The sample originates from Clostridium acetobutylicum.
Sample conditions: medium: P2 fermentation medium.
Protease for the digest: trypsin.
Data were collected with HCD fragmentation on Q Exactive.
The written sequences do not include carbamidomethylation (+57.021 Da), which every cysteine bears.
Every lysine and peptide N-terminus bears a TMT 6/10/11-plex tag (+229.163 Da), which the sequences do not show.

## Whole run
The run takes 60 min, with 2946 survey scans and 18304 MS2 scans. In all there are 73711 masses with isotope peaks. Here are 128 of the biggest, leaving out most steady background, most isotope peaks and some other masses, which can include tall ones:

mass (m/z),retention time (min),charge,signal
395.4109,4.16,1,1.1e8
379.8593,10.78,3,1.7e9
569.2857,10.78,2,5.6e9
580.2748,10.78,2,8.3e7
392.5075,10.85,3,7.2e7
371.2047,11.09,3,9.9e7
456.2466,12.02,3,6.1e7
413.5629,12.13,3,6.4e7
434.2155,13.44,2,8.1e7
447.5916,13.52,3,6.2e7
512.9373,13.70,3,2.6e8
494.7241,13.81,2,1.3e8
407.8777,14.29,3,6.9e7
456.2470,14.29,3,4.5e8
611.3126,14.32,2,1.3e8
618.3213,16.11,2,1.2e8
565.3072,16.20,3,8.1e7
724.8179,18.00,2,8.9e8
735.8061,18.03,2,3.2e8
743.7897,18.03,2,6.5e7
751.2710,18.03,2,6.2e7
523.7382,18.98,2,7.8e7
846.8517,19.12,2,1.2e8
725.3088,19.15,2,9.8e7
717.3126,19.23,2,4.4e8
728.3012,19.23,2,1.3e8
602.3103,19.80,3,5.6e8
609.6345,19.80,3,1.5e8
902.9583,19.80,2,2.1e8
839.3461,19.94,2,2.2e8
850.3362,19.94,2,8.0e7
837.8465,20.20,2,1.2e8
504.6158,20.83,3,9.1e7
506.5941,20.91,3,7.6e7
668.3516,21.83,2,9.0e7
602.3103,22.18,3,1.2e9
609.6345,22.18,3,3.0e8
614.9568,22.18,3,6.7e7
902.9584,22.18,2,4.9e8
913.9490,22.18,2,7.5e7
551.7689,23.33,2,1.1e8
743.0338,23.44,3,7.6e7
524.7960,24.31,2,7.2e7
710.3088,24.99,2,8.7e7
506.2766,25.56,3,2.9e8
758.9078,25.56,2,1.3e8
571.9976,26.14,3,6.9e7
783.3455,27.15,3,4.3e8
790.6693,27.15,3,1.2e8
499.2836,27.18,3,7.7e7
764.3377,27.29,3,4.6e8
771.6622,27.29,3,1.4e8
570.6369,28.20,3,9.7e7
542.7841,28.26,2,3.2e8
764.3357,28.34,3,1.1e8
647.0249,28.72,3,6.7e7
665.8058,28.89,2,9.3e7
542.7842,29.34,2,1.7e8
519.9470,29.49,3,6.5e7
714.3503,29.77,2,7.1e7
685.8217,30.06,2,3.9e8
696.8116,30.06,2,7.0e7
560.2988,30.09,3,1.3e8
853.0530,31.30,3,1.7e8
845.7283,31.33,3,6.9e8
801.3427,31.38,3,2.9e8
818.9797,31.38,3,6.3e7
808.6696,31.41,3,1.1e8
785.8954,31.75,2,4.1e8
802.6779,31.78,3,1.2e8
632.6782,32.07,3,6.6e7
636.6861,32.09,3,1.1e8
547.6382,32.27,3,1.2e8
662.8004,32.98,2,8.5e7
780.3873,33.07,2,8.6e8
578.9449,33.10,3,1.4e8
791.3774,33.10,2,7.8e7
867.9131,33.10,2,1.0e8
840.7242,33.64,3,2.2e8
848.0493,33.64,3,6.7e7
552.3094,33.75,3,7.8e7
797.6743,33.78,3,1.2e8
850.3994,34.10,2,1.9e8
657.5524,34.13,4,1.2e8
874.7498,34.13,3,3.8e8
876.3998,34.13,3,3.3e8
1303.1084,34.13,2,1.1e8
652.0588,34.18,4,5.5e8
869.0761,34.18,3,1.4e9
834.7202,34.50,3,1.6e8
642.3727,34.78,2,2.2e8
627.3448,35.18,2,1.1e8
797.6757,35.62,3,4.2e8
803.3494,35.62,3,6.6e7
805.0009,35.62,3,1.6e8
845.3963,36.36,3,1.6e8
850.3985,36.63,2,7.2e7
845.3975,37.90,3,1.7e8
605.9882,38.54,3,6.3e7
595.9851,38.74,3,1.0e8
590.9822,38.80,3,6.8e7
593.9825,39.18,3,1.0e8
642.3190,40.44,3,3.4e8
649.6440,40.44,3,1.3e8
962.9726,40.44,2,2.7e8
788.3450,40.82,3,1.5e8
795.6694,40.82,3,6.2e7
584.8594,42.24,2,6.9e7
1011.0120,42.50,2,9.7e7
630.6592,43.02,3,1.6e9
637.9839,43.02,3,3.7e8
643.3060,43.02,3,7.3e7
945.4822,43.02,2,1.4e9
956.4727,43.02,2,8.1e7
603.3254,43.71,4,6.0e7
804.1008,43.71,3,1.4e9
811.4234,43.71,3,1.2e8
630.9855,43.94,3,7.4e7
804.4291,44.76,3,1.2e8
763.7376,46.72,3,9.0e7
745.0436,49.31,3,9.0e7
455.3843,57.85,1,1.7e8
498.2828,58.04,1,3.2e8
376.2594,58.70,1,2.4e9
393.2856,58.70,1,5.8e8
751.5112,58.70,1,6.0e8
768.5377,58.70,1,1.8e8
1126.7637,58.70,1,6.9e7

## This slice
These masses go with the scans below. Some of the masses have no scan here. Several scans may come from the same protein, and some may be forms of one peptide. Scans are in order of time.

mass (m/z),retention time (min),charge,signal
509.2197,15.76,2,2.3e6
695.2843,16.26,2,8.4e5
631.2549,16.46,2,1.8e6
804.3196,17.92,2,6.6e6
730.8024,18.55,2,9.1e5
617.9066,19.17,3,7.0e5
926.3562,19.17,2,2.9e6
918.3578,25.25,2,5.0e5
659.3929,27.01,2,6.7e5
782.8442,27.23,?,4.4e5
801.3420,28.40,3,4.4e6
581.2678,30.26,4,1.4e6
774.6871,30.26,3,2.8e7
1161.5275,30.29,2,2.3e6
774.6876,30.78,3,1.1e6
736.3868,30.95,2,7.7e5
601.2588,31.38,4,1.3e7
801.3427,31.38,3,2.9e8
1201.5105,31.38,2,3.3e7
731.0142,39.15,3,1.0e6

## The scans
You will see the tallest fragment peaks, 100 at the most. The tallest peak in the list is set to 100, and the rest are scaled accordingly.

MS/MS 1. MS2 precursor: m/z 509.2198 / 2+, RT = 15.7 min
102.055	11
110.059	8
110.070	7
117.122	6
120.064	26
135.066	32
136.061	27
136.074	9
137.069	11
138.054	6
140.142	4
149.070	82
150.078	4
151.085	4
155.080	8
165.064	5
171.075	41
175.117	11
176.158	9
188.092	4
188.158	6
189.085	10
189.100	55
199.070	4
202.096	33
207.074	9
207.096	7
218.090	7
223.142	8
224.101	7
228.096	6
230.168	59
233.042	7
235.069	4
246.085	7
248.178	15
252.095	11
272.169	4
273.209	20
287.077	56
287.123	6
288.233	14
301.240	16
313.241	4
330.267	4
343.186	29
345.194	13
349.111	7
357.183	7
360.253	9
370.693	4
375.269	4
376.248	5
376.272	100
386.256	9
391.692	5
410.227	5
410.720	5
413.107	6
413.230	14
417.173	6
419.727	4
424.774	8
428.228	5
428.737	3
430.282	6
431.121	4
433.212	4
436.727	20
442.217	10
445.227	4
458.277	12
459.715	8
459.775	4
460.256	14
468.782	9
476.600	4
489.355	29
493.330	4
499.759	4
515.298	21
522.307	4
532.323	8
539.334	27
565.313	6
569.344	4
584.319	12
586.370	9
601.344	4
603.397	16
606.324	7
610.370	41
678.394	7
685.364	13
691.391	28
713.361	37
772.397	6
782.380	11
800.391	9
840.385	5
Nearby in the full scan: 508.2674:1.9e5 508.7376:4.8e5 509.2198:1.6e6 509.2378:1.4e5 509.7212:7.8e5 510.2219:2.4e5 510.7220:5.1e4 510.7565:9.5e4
Potential peptides:
  DIGS(ph)EST (75%)
Source protein: Alpha-S1-casein (CSN1S1, P02662, Bos taurus), a common contaminant, if the peptide is right
What each peak is: y1 at 120.064, y2 at 207.096, b1 at 345.194, b2 at 458.277, b3 at 515.298, y1-H2O at 102.055, y2-H2O at 189.085, b4-H3PO4 at 584.319, b5-H3PO4 at 713.361, b6-H3PO4 at 800.391, a2 at 430.282, tag ion at 230.168

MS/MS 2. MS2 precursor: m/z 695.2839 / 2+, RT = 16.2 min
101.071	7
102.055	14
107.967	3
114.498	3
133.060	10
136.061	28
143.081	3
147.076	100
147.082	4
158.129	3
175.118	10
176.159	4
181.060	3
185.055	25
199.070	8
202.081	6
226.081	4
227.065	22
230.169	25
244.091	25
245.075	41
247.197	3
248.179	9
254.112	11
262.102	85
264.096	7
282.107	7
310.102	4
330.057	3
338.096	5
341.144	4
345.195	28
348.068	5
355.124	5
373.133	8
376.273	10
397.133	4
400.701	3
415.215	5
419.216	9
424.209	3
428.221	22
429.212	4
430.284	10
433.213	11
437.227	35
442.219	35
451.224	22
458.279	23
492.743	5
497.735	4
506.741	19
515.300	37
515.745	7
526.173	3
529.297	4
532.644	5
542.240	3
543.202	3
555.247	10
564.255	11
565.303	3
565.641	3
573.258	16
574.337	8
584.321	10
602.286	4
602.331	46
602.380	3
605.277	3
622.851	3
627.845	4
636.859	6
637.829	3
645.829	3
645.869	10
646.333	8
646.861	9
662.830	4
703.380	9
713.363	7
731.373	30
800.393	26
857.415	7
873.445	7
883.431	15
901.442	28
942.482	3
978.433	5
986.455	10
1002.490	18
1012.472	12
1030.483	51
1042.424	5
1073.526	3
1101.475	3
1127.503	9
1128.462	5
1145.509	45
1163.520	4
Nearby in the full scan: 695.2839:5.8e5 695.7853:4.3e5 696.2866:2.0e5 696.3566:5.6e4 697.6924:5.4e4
Potential peptides:
  DIGSES(ph)TEDQ (90%)
  DIGSEST(ph)EDQ (5%)
The fragments leave the site open.
Source protein: Alpha-S1-casein (CSN1S1, P02662, Bos taurus), a common contaminant
What each peak is under the best match: y1 at 147.076, y2 at 262.102, b1 at 345.195, b2 at 458.279, b3 at 515.300, b4 at 602.331, b5 at 731.373, b8 at 1128.462, y2-H2O at 244.091, y2-NH3 at 245.075, y3-H2O at 373.133, b4-H2O at 584.321, b5-H2O at 713.363, b6-H3PO4 at 800.393, b7-H3PO4 at 901.442, b8-H3PO4 at 1030.483, b9-H3PO4 at 1145.509, a2 at 430.284, a4 at 574.337, a5 at 703.380, immonium Q at 101.071, immonium E at 102.055, tag ion at 230.169

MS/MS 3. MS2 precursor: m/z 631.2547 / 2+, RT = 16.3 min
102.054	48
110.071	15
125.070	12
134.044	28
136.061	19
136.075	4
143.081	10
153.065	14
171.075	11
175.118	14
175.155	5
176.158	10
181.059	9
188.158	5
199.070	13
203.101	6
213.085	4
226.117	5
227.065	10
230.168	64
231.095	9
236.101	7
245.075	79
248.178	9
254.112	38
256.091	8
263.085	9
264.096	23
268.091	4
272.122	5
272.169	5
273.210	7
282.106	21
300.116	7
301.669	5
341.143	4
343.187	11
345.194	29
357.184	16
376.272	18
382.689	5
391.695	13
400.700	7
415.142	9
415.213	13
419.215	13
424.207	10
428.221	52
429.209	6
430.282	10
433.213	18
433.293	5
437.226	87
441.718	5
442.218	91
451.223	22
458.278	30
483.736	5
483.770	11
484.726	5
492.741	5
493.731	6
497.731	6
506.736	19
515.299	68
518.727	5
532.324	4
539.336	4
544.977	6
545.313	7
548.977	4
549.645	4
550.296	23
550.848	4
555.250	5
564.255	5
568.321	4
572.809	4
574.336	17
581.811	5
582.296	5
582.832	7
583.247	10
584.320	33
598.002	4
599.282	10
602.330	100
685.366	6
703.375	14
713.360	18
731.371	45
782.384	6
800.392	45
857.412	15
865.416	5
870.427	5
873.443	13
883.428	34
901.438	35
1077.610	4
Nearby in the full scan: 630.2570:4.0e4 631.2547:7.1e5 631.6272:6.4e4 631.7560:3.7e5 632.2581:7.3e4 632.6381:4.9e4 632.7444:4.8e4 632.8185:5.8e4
Compared with scan 2, this peptide measures about 128.06 Da lighter. The peaks in common include that scan's b1, b2, b3, b4 and b5. Moved by the same mass: scan 2's y2 to 134.044 (y1 here).
Potential peptides:
  DIGSES(ph)TED (95%)
Source protein: Alpha-S1-casein (CSN1S1, P02662, Bos taurus), a common contaminant
What each peak is: y1 at 134.044, y2 at 263.085, b1 at 345.194, b2 at 458.278, b3 at 515.299, b4 at 602.330, b5 at 731.371, y2-H2O at 245.075, b4-H2O at 584.320, b5-H2O at 713.360, b6-H3PO4 at 800.392, b7-H3PO4 at 901.438, a2 at 430.282, a4 at 574.336, a5 at 703.375, immonium E at 102.054, tag ion at 230.168

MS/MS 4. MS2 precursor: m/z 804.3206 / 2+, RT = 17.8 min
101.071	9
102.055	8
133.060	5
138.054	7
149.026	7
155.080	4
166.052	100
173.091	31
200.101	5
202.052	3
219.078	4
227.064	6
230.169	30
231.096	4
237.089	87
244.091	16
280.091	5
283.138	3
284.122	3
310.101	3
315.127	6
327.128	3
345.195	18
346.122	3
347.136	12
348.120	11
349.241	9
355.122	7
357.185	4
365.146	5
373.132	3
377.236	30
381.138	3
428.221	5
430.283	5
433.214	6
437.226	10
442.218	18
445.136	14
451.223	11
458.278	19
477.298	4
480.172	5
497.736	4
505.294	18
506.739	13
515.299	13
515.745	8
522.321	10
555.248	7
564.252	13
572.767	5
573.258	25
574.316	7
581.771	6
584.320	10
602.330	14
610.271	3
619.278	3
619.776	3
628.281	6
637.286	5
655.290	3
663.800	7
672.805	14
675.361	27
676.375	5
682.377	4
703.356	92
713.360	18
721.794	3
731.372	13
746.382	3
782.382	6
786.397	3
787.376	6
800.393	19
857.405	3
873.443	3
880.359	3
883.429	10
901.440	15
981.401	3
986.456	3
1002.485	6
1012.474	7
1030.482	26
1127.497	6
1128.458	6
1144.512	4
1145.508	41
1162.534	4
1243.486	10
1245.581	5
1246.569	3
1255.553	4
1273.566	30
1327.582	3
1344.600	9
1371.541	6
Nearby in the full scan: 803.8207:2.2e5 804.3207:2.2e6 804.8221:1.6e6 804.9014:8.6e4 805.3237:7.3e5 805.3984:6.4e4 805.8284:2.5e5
Compared with scan 2, this peptide measures about 218.07 Da heavier. The peaks in common include that scan's b1, b2, b3, b4, b5 and b8. Moved by the same mass: that scan's y1 to 365.146 (y3 here), y2 to 480.172 (y4 here).
Potential peptides:
  DIGSES(ph)TEDQAM(ox) (90%)
  DIGSEST(ph)EDQAM(ox) (5%)
The fragments leave the site open.
Source protein: Alpha-S1-casein (CSN1S1, P02662, Bos taurus), a common contaminant
What each peak is under the best match: y1 at 166.052, y2 at 237.089, y3 at 365.146, y4 at 480.172, b1 at 345.195, b2 at 458.278, b3 at 515.299, b4 at 602.330, b5 at 731.372, b8 at 1128.458, b9 at 1243.486, b10 at 1371.541, y2-CH4SO at 173.091, y2-H2O at 219.078, y3-H2O at 347.136, y3-NH3 at 348.120, b4-H2O at 584.320, b5-H2O at 713.360, b6-H3PO4 at 800.393, b6-H2O at 880.359, b7-H3PO4 at 901.440, b7-H2O at 981.401, b8-H3PO4 at 1030.482, b9-H3PO4 at 1145.508, b10-H3PO4 at 1273.566, b11-H3PO4 at 1344.600, a2 at 430.283, internal QA at 200.101, internal TE at 231.096, internal DQ at 244.091, internal DQA at 315.127, internal TED at 346.122, internal EDQ-H2O at 355.122, internal EDQ at 373.132, immonium Q at 101.071, immonium E at 102.055, tag ion at 230.169

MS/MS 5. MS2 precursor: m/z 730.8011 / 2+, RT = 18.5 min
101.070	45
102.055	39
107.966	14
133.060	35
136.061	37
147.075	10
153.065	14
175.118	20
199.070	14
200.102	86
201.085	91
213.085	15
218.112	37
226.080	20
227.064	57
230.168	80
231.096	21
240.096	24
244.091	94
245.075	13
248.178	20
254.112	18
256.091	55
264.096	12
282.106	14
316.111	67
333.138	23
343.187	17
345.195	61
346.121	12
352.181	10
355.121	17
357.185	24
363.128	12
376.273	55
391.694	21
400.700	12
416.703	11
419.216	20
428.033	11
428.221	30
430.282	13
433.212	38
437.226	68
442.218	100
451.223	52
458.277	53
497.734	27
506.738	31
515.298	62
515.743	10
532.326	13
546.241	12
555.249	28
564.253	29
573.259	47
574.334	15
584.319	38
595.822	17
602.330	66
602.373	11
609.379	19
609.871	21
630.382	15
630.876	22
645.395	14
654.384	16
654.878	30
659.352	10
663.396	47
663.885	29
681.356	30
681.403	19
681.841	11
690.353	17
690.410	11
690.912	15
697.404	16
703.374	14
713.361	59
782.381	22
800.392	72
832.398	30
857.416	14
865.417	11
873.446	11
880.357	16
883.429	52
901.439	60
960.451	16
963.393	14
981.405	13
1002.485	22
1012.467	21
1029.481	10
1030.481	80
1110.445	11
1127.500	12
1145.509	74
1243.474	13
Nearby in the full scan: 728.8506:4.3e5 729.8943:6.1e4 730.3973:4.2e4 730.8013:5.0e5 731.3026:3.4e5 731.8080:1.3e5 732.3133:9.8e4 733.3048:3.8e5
Compared with scan 2, this peptide measures about 71.03 Da heavier. The peaks in common include that scan's b1, b2 and b3. Moved by the same mass: scan 2's y1 to 218.112 (y2 here), y2 to 333.138 (y3 here).
Potential peptides:
  DIGS(ph)ESTEDQA (80%)
  DIGSES(ph)TEDQA (20%)
The fragments leave the site open.
Source protein: Alpha-S1-casein (CSN1S1, P02662, Bos taurus), a common contaminant
What each peak is under the best match: y2 at 218.112, y3 at 333.138, b1 at 345.195, b2 at 458.277, b3 at 515.298, b9 at 1243.474, y2-H2O at 200.102, y2-NH3 at 201.085, y3-NH3 at 316.111, b4-H3PO4 at 584.319, b5-H3PO4 at 713.361, b6-H3PO4 at 800.392, b6-H2O at 880.357, b7-H3PO4 at 901.439, b7-H2O at 981.405, b8-H3PO4 at 1030.481, b8-H2O at 1110.445, b9-H3PO4 at 1145.509, a2 at 430.282, internal TED at 346.121, immonium Q at 101.070, immonium E at 102.055, tag ion at 230.168

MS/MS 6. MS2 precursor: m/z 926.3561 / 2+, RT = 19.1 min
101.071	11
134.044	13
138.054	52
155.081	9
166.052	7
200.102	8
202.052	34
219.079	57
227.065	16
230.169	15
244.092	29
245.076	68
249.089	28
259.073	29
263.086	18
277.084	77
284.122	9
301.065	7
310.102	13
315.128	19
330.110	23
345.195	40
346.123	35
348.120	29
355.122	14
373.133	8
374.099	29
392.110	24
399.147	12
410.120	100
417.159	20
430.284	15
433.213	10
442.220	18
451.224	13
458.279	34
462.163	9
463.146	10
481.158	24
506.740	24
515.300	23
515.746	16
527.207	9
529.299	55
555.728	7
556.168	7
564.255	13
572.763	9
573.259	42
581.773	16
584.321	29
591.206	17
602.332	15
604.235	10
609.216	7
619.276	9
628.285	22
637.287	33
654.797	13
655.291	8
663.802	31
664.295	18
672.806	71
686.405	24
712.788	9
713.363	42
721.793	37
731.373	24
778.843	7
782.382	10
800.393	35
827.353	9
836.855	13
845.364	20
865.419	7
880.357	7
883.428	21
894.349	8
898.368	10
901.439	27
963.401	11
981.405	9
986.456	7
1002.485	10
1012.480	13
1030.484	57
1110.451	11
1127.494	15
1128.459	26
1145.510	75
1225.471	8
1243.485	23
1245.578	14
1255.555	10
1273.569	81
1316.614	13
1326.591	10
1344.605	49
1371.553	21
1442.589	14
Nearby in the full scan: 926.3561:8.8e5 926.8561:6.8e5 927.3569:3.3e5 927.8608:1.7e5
Compared with scan 4, the neutral mass is about 244.07 Da heavier. Recurring here: scan 4's b1, b2, b3, b4, b5, b8, b9 and b10. Moved by the same mass: that scan's y1 to 410.120 (y3 here), y2 to 481.158 (y4 here), y3 to 609.216 (y5 here).
Potential peptides:
  DIGSES(ph)TEDQAM(ox)ED (95%)
Source protein: Alpha-S1-casein (CSN1S1, P02662, Bos taurus), a common contaminant
What each peak is: y1 at 134.044, y2 at 263.086, y3 at 410.120, y4 at 481.158, y5 at 609.216, b1 at 345.195, b2 at 458.279, b3 at 515.300, b4 at 602.332, b5 at 731.373, b6 at 898.368, b8 at 1128.459, b9 at 1243.485, b10 at 1371.553, b11 at 1442.589, y2-H2O at 245.076, y3-CH4SO at 346.123, y3-H2O at 392.110, y4-CH4SO at 417.159, y4-H2O at 463.146, y5-H2O at 591.206, b4-H2O at 584.321, b5-H2O at 713.363, b6-H3PO4 at 800.393, b6-H2O at 880.357, b7-H3PO4 at 901.439, b7-H2O at 981.405, b8-H3PO4 at 1030.484, b8-H2O at 1110.451, b9-H3PO4 at 1145.510, b9-H2O at 1225.471, b10-H3PO4 at 1273.569, b11-H3PO4 at 1344.605, a2 at 430.284, prec-CH4SO²⁺ at 894.349, internal QA at 200.102, internal AM(ox) at 219.079, internal DQ at 244.092, internal M(ox)E-CO at 249.089, internal M(ox)E-H2O at 259.073, internal M(ox)E at 277.084, internal DQA at 315.128, internal AM(ox)E-H2O at 330.110, internal AM(ox)E at 348.120, internal EDQ-H2O at 355.122, internal EDQ at 373.133, internal DQAM(ox) at 462.163, immonium Q at 101.071, tag ion at 230.169

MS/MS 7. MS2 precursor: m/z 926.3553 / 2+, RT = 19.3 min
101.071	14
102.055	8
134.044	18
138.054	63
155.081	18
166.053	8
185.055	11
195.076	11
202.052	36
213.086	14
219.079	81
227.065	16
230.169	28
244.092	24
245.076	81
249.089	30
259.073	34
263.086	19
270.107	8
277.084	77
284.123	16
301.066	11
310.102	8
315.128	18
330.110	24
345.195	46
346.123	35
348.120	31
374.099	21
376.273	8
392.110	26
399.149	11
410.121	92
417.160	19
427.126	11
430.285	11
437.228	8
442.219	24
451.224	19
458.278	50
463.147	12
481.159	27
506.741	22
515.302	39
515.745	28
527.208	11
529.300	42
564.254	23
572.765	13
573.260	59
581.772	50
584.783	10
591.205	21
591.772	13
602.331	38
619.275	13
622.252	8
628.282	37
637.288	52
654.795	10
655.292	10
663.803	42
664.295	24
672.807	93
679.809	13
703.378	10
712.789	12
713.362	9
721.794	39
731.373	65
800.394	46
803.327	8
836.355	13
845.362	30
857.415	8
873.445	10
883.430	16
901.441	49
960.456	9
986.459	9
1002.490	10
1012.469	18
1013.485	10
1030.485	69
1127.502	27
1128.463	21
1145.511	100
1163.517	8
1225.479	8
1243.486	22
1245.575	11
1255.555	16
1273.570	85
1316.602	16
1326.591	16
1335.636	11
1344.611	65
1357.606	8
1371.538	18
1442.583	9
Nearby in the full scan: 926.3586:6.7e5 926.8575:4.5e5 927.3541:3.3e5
Same precursor as scan 6 and at about the same time. Recurring here: that scan's b8, b9, b10, b11, y1, y2, y3 and y4.
Potential peptides:
  DIGSES(ph)TEDQAM(ox)ED (90%)
  DIGSEST(ph)EDQAM(ox)ED (5%)
The fragments leave the site open.
Source protein: Alpha-S1-casein (CSN1S1, P02662, Bos taurus), a common contaminant
What each peak is under the best match: y1 at 134.044, y2 at 263.086, y3 at 410.121, y4 at 481.159, b1 at 345.195, b2 at 458.278, b3 at 515.302, b4 at 602.331, b5 at 731.373, b8 at 1128.463, b9 at 1243.486, b10 at 1371.538, b11 at 1442.583, y2-H2O at 245.076, y3-CH4SO at 346.123, y3-H2O at 392.110, y4-CH4SO at 417.160, y4-H2O at 463.147, y5-H2O at 591.205, b5-H2O at 713.362, b6-H3PO4 at 800.394, b7-H3PO4 at 901.441, b8-H3PO4 at 1030.485, b9-H3PO4 at 1145.511, b9-H2O at 1225.479, b10-H3PO4 at 1273.570, b11-H3PO4 at 1344.611, a2 at 430.285, a5 at 703.378, internal DQA at 315.128, internal AM(ox)E-H2O at 330.110, internal AM(ox)E at 348.120, immonium Q at 101.071, immonium E at 102.055, tag ion at 230.169

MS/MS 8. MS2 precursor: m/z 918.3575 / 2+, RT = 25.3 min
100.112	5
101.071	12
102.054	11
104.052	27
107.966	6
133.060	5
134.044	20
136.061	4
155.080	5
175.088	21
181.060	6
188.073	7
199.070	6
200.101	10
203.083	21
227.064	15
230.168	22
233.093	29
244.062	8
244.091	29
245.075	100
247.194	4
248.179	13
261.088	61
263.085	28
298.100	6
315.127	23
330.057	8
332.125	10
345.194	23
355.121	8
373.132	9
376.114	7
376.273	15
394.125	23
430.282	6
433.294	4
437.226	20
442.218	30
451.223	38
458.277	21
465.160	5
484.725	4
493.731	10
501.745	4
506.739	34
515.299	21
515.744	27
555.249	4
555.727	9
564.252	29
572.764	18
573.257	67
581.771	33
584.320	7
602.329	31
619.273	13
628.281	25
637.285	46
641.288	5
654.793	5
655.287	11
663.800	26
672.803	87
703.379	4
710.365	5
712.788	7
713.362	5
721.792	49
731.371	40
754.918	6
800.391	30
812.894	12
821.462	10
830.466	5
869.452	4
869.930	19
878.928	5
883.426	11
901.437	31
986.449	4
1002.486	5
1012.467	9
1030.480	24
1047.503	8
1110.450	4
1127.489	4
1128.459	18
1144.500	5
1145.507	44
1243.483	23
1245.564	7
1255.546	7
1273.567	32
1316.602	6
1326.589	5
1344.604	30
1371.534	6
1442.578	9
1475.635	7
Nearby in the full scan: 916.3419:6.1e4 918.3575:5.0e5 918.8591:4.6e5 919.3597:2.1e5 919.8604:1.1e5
Relative to scan 7, the neutral mass is about 16.00 Da lighter. The peaks in common include that scan's b4, b5, b8, b9, b10, b11, y1 and y2. Shifted by that mass: that scan's y3 to 394.125, y4 to 465.160.
Potential peptides:
  DIGSES(ph)TEDQAMED (90%)
  DIGSEST(ph)EDQAMED (5%)
The fragments leave the site open.
Source protein: Alpha-S1-casein (CSN1S1, P02662, Bos taurus), a common contaminant
What each peak is under the best match: y1 at 134.044, y2 at 263.085, y3 at 394.125, y4 at 465.160, b1 at 345.194, b2 at 458.277, b3 at 515.299, b4 at 602.329, b5 at 731.371, b8 at 1128.459, b9 at 1243.483, b10 at 1371.534, b11 at 1442.578, y2-H2O at 245.075, y3-H2O at 376.114, b4-H2O at 584.320, b5-H2O at 713.362, b6-H3PO4 at 800.391, b7-H3PO4 at 901.437, b8-H3PO4 at 1030.480, b8-H2O at 1110.450, b9-H3PO4 at 1145.507, b10-H3PO4 at 1273.567, b11-H3PO4 at 1344.604, b12-H3PO4 at 1475.635, a2 at 430.282, a5 at 703.379, internal DQA at 315.127, internal AME at 332.125, internal EDQ-H2O at 355.121, internal EDQ at 373.132, immonium Q at 101.071, immonium E at 102.054, immonium M at 104.052, tag ion at 230.168

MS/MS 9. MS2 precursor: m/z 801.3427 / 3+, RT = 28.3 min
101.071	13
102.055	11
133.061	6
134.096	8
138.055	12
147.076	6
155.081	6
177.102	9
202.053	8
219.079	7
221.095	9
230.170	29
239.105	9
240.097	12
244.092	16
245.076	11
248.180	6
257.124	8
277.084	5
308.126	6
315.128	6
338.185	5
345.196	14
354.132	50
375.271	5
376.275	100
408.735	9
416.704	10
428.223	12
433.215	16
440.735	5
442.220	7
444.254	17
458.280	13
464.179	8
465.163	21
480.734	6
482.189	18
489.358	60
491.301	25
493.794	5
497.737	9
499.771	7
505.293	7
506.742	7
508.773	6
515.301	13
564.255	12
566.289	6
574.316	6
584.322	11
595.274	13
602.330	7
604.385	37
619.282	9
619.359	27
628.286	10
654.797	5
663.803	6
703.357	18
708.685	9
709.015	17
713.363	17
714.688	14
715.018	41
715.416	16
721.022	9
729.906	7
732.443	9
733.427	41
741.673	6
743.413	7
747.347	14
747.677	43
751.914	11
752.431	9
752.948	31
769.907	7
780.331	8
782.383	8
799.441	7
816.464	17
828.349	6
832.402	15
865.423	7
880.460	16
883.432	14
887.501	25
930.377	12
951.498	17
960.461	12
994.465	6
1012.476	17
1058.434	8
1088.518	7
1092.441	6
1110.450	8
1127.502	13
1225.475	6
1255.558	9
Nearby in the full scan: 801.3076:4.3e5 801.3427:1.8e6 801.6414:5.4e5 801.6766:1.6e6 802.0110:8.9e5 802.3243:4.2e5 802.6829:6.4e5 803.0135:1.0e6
Compared with scan 6, this peptide measures about 550.31 Da heavier. Shared peaks include that scan's b1, b2, b3 and b4.
Potential peptides:
  DIGSES(ph)T(ph)EDQAM(ox)EDIK (65%)
  DIGS(ph)ES(ph)TEDQAM(ox)EDIK (20%)
  DIGS(ph)EST(ph)EDQAM(ox)EDIK (15%)
The fragments leave the site open.
Source protein: Alpha-S1-casein (CSN1S1, P02662, Bos taurus), a common contaminant
What each peak is under the best match: y1 at 376.275, y2 at 489.358, y3 at 604.385, y4 at 733.427, y5 at 880.460, y5²⁺ at 440.735, y6 at 951.498, b1 at 345.196, b2 at 458.280, b3 at 515.301, b4 at 602.330, y4-H2O at 715.416, y5-CH4SO at 816.464, y5-CH4SO²⁺ at 408.735, y6-CH4SO at 887.501, b4-H2O at 584.322, b5-H2O at 713.363, b8-H3PO4 at 1110.450, b9-H3PO4 at 1225.475, internal DQA at 315.128, immonium Q at 101.071, immonium E at 102.055, tag ion at 230.170

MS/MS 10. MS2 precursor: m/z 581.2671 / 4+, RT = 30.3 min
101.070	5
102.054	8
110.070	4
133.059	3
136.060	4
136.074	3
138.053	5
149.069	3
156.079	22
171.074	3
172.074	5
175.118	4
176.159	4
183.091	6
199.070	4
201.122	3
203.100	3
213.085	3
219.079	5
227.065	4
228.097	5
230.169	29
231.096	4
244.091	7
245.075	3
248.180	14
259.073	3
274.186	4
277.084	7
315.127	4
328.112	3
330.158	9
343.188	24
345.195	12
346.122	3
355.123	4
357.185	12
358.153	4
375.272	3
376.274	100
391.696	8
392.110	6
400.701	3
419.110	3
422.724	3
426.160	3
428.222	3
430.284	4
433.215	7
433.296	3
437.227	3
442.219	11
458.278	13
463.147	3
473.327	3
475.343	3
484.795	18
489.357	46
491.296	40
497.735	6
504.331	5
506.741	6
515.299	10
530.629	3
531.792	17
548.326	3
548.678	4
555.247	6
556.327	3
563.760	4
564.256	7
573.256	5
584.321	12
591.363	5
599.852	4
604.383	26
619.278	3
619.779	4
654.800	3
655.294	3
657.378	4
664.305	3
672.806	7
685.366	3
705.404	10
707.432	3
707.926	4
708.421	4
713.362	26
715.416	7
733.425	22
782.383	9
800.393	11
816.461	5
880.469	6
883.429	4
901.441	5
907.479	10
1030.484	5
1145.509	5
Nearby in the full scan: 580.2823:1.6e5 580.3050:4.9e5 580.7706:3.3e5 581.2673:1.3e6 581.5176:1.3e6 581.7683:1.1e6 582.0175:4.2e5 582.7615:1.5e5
Compared with scan 6, this peptide measures about 470.34 Da heavier. Shared peaks include scan 6's b1, b2 and b3. Shifted by that mass: scan 6's y1 to 604.383 (y3 here), y2 to 733.425 (y4 here).
Potential peptides:
  DIGS(ph)ESTEDQAM(ox)EDIK (95%)
Source protein: Alpha-S1-casein (CSN1S1, P02662, Bos taurus), a common contaminant
What each peak is: y1 at 376.274, y2 at 489.357, y3 at 604.383, y4 at 733.425, b1 at 345.195, b2 at 458.278, b3 at 515.299, y4-H2O at 715.416, y5-CH4SO at 816.461, b4-H3PO4 at 584.321, b5-H3PO4 at 713.362, b6-H3PO4 at 800.393, b7-H3PO4 at 901.441, b8-H3PO4 at 1030.484, b9-H3PO4 at 1145.509, a2 at 430.284, internal DQA at 315.127, internal TED-H2O at 328.112, internal TED at 346.122, internal M(ox)ED at 392.110, internal AM(ox)ED at 463.147, immonium Q at 101.070, immonium E at 102.054, tag ion at 230.169

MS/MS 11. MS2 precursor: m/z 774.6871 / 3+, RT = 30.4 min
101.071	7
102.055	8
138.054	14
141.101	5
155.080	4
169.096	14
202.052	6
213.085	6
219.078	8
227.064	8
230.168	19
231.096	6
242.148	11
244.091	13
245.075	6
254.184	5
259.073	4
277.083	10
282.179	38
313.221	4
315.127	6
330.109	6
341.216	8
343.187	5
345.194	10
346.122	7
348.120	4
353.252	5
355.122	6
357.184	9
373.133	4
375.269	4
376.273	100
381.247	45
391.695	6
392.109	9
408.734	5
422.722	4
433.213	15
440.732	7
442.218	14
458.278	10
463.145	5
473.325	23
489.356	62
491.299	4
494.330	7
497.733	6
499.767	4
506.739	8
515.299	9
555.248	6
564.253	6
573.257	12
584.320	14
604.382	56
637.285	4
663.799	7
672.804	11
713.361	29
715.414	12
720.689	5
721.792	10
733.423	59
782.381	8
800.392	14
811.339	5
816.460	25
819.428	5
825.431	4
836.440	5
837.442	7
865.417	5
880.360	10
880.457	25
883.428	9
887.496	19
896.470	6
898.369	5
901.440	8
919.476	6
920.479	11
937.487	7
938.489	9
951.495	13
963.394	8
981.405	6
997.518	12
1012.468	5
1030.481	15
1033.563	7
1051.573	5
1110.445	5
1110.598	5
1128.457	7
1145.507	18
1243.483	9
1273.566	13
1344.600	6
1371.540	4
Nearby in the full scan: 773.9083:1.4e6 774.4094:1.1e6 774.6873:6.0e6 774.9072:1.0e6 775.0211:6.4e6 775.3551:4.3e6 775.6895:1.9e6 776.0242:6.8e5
The same neutral mass as scan 10, at another charge and at about the same time. Shared peaks include scan 10's b1, b2, b3, y1, y2, y3 and y4.
Potential peptides:
  DIGS(ph)ESTEDQAM(ox)EDIK (99%)
Source protein: Alpha-S1-casein (CSN1S1, P02662, Bos taurus), a common contaminant
What each peak is: y1 at 376.273, y2 at 489.356, y3 at 604.382, y4 at 733.423, y5 at 880.457, y5²⁺ at 440.732, y6 at 951.495, b1 at 345.194, b2 at 458.278, b3 at 515.299, b5 at 811.339, b6 at 898.369, b8 at 1128.457, b9 at 1243.483, b10 at 1371.540, y4-H2O at 715.414, y5-CH4SO at 816.460, y5-CH4SO²⁺ at 408.734, y6-CH4SO at 887.496, b4-H3PO4 at 584.320, b5-H3PO4 at 713.361, b6-H3PO4 at 800.392, b6-H2O at 880.360, b7-H3PO4 at 901.440, b7-H2O at 981.405, b8-H3PO4 at 1030.481, b8-H2O at 1110.445, b9-H3PO4 at 1145.507, b10-H3PO4 at 1273.566, b11-H3PO4 at 1344.600, internal TE-H2O at 213.085, internal AM(ox) at 219.078, internal ED-H2O at 227.064, internal TE at 231.096, internal DQ at 244.091, internal ED at 245.075, internal M(ox)E-H2O at 259.073, internal M(ox)E at 277.083, internal DQA at 315.127, internal AM(ox)E-H2O at 330.109, internal TED at 346.122, internal AM(ox)E at 348.120, internal EDQ-H2O at 355.122, internal EDQ at 373.133, internal M(ox)ED at 392.109, internal AM(ox)ED at 463.145, immonium Q at 101.071, immonium E at 102.055, tag ion at 230.168

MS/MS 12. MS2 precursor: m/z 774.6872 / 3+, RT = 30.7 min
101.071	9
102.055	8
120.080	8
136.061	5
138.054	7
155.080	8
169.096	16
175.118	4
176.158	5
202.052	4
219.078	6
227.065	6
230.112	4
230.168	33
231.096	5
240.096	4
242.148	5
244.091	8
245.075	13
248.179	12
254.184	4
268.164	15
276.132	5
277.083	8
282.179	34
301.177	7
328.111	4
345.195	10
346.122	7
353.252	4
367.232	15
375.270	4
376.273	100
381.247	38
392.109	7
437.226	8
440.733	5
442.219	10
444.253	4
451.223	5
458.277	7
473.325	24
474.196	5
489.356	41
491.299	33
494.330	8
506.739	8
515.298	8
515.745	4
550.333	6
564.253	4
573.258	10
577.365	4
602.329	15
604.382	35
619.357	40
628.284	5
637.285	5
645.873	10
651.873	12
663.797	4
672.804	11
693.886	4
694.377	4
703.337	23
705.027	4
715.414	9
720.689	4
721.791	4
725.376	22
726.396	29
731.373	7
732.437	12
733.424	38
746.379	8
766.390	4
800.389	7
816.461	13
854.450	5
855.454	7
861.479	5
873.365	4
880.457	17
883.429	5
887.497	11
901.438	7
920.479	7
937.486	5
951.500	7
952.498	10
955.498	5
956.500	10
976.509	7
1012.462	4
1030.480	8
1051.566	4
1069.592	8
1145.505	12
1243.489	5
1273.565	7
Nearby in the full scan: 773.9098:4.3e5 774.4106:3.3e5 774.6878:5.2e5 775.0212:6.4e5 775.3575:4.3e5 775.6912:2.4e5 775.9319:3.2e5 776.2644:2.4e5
The same precursor as scan 11 and at about the same time. A modification may sit on another residue here, which would move the fragments between the two sites. Recurring here: scan 11's b9, y1, y2, y3, y4, y5, y5²⁺ and y6.
Potential peptides:
  DIGSES(ph)TEDQAM(ox)EDIK (80%)
  DIGSEST(ph)EDQAM(ox)EDIK (15%)
The fragments leave the site open.
Source protein: Alpha-S1-casein (CSN1S1, P02662, Bos taurus), a common contaminant
What each peak is under the best match: y1 at 376.273, y2 at 489.356, y3 at 604.382, y4 at 733.424, y5 at 880.457, y5²⁺ at 440.733, y6 at 951.500, b1 at 345.195, b2 at 458.277, b3 at 515.298, b4 at 602.329, b5 at 731.373, b9 at 1243.489, y4-H2O at 715.414, y5-CH4SO at 816.461, y6-CH4SO at 887.497, b6-H3PO4 at 800.389, b7-H3PO4 at 901.438, b8-H3PO4 at 1030.480, b9-H3PO4 at 1145.505, b10-H3PO4 at 1273.565, internal TED-H2O at 328.111, internal TED at 346.122, internal M(ox)ED at 392.109, immonium Q at 101.071, immonium E at 102.055, tag ion at 230.168

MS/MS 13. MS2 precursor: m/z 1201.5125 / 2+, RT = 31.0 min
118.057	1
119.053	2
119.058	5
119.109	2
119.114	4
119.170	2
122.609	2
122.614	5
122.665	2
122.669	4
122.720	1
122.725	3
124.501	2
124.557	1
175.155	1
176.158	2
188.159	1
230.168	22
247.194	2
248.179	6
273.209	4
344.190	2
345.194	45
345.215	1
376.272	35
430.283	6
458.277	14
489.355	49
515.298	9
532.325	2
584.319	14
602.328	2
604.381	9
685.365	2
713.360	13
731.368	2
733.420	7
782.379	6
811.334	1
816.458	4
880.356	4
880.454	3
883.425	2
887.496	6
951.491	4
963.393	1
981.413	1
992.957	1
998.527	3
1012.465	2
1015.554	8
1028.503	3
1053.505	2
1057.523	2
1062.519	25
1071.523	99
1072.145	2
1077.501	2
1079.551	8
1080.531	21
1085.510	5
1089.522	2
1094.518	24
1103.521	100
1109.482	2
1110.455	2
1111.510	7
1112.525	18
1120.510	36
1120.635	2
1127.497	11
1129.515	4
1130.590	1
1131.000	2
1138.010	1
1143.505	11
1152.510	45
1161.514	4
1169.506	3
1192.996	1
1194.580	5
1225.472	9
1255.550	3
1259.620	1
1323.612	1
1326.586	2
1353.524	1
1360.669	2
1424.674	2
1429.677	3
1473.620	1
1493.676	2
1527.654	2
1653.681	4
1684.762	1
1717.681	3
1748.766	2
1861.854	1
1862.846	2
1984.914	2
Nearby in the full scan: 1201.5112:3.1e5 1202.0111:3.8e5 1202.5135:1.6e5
Against scan 11, this peptide measures about 79.97 Da heavier. Shared peaks include that scan's b3, b5, y1, y2, y3, y4, y5 and y6.
Potential peptides:
  DIGS(ph)ES(ph)TEDQAM(ox)EDIK (90%)
  DIGS(ph)EST(ph)EDQAM(ox)EDIK (5%)
The fragments leave the site open.
Source protein: Alpha-S1-casein (CSN1S1, P02662, Bos taurus), a common contaminant
What each peak is under the best match: y1 at 376.272, y2 at 489.355, y3 at 604.381, y4 at 733.420, y5 at 880.454, y6 at 951.491, y7 at 1079.551, y8 at 1194.580, y9 at 1323.612, y10 at 1424.674, b1 at 345.194, b2 at 458.277, b3 at 515.298, b5 at 811.334, y5-CH4SO at 816.458, y6-CH4SO at 887.496, y7-CH4SO at 1015.554, y7-NH3 at 1062.519, y9-CH4SO at 1259.620, y10-CH4SO at 1360.669, y11-H3PO4 at 1493.676, y11-CH4SO at 1527.654, b4-H3PO4 at 584.319, b5-H3PO4 at 713.360, b6-H3PO4 at 880.356, b9-H3PO4 at 1225.472, b10-H3PO4 at 1353.524, a2 at 430.283, prec-H3PO4²⁺ at 1152.510, prec-CH4SO²⁺ at 1169.506, tag ion at 230.168

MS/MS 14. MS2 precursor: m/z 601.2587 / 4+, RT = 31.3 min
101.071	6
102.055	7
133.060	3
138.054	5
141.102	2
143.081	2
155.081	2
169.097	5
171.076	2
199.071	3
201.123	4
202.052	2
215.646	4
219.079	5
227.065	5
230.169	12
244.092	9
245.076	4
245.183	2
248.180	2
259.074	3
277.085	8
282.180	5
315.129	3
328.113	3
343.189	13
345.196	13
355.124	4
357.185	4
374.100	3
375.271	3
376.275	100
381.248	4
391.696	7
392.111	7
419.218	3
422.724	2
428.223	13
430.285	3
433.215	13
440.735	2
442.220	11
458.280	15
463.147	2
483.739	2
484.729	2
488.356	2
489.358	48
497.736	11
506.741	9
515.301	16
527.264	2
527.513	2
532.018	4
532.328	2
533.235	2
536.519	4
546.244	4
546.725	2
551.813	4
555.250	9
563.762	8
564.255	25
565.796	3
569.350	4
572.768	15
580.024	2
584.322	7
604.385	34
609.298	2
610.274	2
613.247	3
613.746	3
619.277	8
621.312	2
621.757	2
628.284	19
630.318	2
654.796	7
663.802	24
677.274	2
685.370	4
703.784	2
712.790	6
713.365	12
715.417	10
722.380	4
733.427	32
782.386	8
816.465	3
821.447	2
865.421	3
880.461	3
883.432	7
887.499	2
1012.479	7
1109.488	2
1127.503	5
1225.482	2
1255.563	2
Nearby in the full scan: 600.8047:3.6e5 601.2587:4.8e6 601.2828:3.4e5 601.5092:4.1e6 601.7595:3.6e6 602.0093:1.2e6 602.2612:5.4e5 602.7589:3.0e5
The same neutral mass as scan 13, in a different charge state and at about the same time. Recurring here: scan 13's b1, b2, b3, y1, y2, y3, y4 and y5.
Potential peptides:
  DIGS(ph)ES(ph)TEDQAM(ox)EDIK (55%)
  DIGS(ph)EST(ph)EDQAM(ox)EDIK (40%)
The fragments leave the site open.
Source protein: Alpha-S1-casein (CSN1S1, P02662, Bos taurus), a common contaminant
What each peak is under the best match: y1 at 376.275, y2 at 489.358, y2²⁺ at 245.183, y3 at 604.385, y4 at 733.427, y5 at 880.461, y5²⁺ at 440.735, b1 at 345.196, b2 at 458.280, b3 at 515.301, y4-H2O at 715.417, y5-CH4SO at 816.465, y6-CH4SO at 887.499, b4-H3PO4 at 584.322, b5-H3PO4 at 713.365, b9-H3PO4 at 1225.482, a2 at 430.285, internal AM(ox) at 219.079, internal ED-H2O at 227.065, internal DQ at 244.092, internal ED at 245.076, internal M(ox)E-H2O at 259.074, internal M(ox)E at 277.085, internal DQA at 315.129, internal M(ox)ED-H2O at 374.100, internal M(ox)ED at 392.111, internal AM(ox)ED at 463.147, immonium Q at 101.071, immonium E at 102.055, tag ion at 230.169

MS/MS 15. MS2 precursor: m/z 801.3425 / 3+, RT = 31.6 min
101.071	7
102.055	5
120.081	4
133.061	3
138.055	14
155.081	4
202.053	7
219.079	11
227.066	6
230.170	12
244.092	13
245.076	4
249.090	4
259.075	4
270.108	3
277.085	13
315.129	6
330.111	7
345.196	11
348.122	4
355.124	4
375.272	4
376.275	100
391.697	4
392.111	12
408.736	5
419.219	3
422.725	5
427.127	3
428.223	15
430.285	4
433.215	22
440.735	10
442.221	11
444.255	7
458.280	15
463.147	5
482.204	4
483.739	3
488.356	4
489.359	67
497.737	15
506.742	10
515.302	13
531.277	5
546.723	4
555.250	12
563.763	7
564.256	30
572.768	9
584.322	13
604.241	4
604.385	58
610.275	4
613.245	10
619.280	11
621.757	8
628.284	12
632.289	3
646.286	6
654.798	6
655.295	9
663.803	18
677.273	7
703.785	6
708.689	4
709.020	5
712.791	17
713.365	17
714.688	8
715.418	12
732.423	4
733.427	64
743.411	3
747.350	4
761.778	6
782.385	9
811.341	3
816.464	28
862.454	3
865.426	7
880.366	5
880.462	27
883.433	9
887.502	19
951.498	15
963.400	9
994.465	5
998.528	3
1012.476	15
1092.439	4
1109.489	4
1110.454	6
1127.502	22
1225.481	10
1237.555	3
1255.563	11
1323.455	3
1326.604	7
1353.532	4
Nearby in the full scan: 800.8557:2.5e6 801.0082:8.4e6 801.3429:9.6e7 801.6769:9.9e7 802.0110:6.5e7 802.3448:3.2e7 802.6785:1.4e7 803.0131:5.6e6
Same neutral mass as scan 13, in a different charge state. The peaks in common include scan 13's b3, b5, y1, y2, y3, y4, y5 and y6.
Potential peptides:
  DIGS(ph)ES(ph)TEDQAM(ox)EDIK (65%)
  DIGS(ph)EST(ph)EDQAM(ox)EDIK (30%)
The fragments leave the site open.
Source protein: Alpha-S1-casein (CSN1S1, P02662, Bos taurus), a common contaminant
What each peak is under the best match: y1 at 376.275, y2 at 489.359, y3 at 604.385, y4 at 733.427, y5 at 880.462, y5²⁺ at 440.735, y6 at 951.498, b1 at 345.196, b2 at 458.280, b3 at 515.302, b5 at 811.341, b9 at 1323.455, y4-H2O at 715.418, y5-CH4SO at 816.464, y5-H2O at 862.454, y5-CH4SO²⁺ at 408.736, y6-CH4SO at 887.502, y7-H2O²⁺ at 531.277, y11-H3PO4²⁺ at 747.350, b4-H3PO4 at 584.322, b5-H3PO4 at 713.365, b6-H3PO4 at 880.366, b8-H3PO4 at 1110.454, b9-H3PO4 at 1225.481, b10-H3PO4 at 1353.532, a2 at 430.285, internal AM(ox) at 219.079, internal ED-H2O at 227.066, internal DQ at 244.092, internal ED at 245.076, internal M(ox)E-CO at 249.090, internal M(ox)E-H2O at 259.075, internal M(ox)E at 277.085, internal DQA at 315.129, internal AM(ox)E-H2O at 330.111, internal AM(ox)E at 348.122, internal M(ox)ED at 392.111, internal AM(ox)ED at 463.147, immonium Q at 101.071, immonium E at 102.055, tag ion at 230.170

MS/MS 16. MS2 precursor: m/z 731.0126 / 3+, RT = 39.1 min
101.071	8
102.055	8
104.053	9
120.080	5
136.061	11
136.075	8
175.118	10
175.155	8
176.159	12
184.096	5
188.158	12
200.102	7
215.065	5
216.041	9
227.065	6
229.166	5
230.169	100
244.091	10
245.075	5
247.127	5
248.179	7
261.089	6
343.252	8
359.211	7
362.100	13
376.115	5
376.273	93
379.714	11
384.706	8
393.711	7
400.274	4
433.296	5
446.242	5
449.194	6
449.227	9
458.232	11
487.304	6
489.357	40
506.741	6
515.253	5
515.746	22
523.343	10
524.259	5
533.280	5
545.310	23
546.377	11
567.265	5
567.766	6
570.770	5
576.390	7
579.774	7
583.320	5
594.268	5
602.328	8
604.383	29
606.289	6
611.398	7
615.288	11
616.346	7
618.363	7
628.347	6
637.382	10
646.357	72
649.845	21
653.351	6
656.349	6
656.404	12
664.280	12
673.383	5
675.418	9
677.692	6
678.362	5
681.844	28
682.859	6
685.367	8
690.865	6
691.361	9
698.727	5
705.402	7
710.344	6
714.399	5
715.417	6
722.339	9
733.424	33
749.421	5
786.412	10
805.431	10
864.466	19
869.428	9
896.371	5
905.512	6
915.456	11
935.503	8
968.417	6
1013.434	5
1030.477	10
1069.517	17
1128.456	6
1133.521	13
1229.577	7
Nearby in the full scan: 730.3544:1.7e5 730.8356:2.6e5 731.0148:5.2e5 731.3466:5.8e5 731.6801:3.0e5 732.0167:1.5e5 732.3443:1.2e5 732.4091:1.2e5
Relative to scan 10, this peptide measures about 131.02 Da lighter. Recurring here: that scan's y1, y2, y3 and y4.
Potential peptides:
  IGSES(ph)TEDQAMEDIK (80%)
  IGSEST(ph)EDQAMEDIK (20%)
The fragments leave the site open.
Source protein: Alpha-S1-casein (CSN1S1, P02662, Bos taurus), a common contaminant
What each peak is under the best match: y1 at 376.273, y2 at 489.357, y3 at 604.383, y4 at 733.424, y5 at 864.466, y6 at 935.503, y13²⁺ at 896.371, b1 at 343.252, b2 at 400.274, b3 at 487.304, b4 at 616.346, b7 at 1013.434, b8 at 1128.456, y4-H2O at 715.417, b5-H3PO4 at 685.367, b6-H3PO4 at 786.412, b7-H3PO4 at 915.456, b8-H3PO4 at 1030.477, b10-H3PO4 at 1229.577, internal MED at 376.115, immonium Q at 101.071, immonium E at 102.055, immonium M at 104.053, tag ion at 230.169

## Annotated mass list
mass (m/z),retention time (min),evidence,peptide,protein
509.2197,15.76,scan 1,DIGS(ph)EST (uncertain),"CSN1S1 of Bos taurus, a contaminant, if the peptide is right"
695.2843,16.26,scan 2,DIGSES(ph)TEDQ (site uncertain),"CSN1S1 of Bos taurus, a contaminant"
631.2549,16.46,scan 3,DIGSES(ph)TED,"CSN1S1 of Bos taurus, a contaminant"
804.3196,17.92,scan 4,DIGSES(ph)TEDQAM(ox) (site uncertain),"CSN1S1 of Bos taurus, a contaminant"
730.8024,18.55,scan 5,DIGS(ph)ESTEDQA (site uncertain),"CSN1S1 of Bos taurus, a contaminant"
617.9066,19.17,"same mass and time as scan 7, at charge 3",DIGSES(ph)TEDQAM(ox)ED (site uncertain),"CSN1S1 of Bos taurus, a contaminant"
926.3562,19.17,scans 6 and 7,DIGSES(ph)TEDQAM(ox)ED,"CSN1S1 of Bos taurus, a contaminant"
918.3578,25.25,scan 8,DIGSES(ph)TEDQAMED (site uncertain),"CSN1S1 of Bos taurus, a contaminant"
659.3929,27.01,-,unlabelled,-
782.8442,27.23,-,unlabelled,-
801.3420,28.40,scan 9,DIGSES(ph)T(ph)EDQAM(ox)EDIK (site uncertain),"CSN1S1 of Bos taurus, a contaminant"
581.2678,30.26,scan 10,DIGS(ph)ESTEDQAM(ox)EDIK,"CSN1S1 of Bos taurus, a contaminant"
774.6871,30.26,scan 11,DIGS(ph)ESTEDQAM(ox)EDIK,"CSN1S1 of Bos taurus, a contaminant"
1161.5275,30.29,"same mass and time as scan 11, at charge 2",DIGS(ph)ESTEDQAM(ox)EDIK,"CSN1S1 of Bos taurus, a contaminant"
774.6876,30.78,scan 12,DIGSES(ph)TEDQAM(ox)EDIK (site uncertain),"CSN1S1 of Bos taurus, a contaminant"
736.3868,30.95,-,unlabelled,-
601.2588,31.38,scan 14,DIGS(ph)ES(ph)TEDQAM(ox)EDIK (site uncertain),"CSN1S1 of Bos taurus, a contaminant"
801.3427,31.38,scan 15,DIGS(ph)ES(ph)TEDQAM(ox)EDIK (site uncertain),"CSN1S1 of Bos taurus, a contaminant"
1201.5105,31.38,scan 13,DIGS(ph)ES(ph)TEDQAM(ox)EDIK (site uncertain),"CSN1S1 of Bos taurus, a contaminant"
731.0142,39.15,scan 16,IGSES(ph)TEDQAMEDIK (site uncertain),"CSN1S1 of Bos taurus, a contaminant"

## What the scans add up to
- Scans 2, 3, 4, 5, 6, 7, 8, 9, 10, 11, 12, 13, 14, 15 and 16: 7 peptides of Alpha-S1-casein (CSN1S1, P02662, Bos taurus), a common contaminant. These scans cover residues 58-73 of its 214 residues. Scan 1 may belong here too.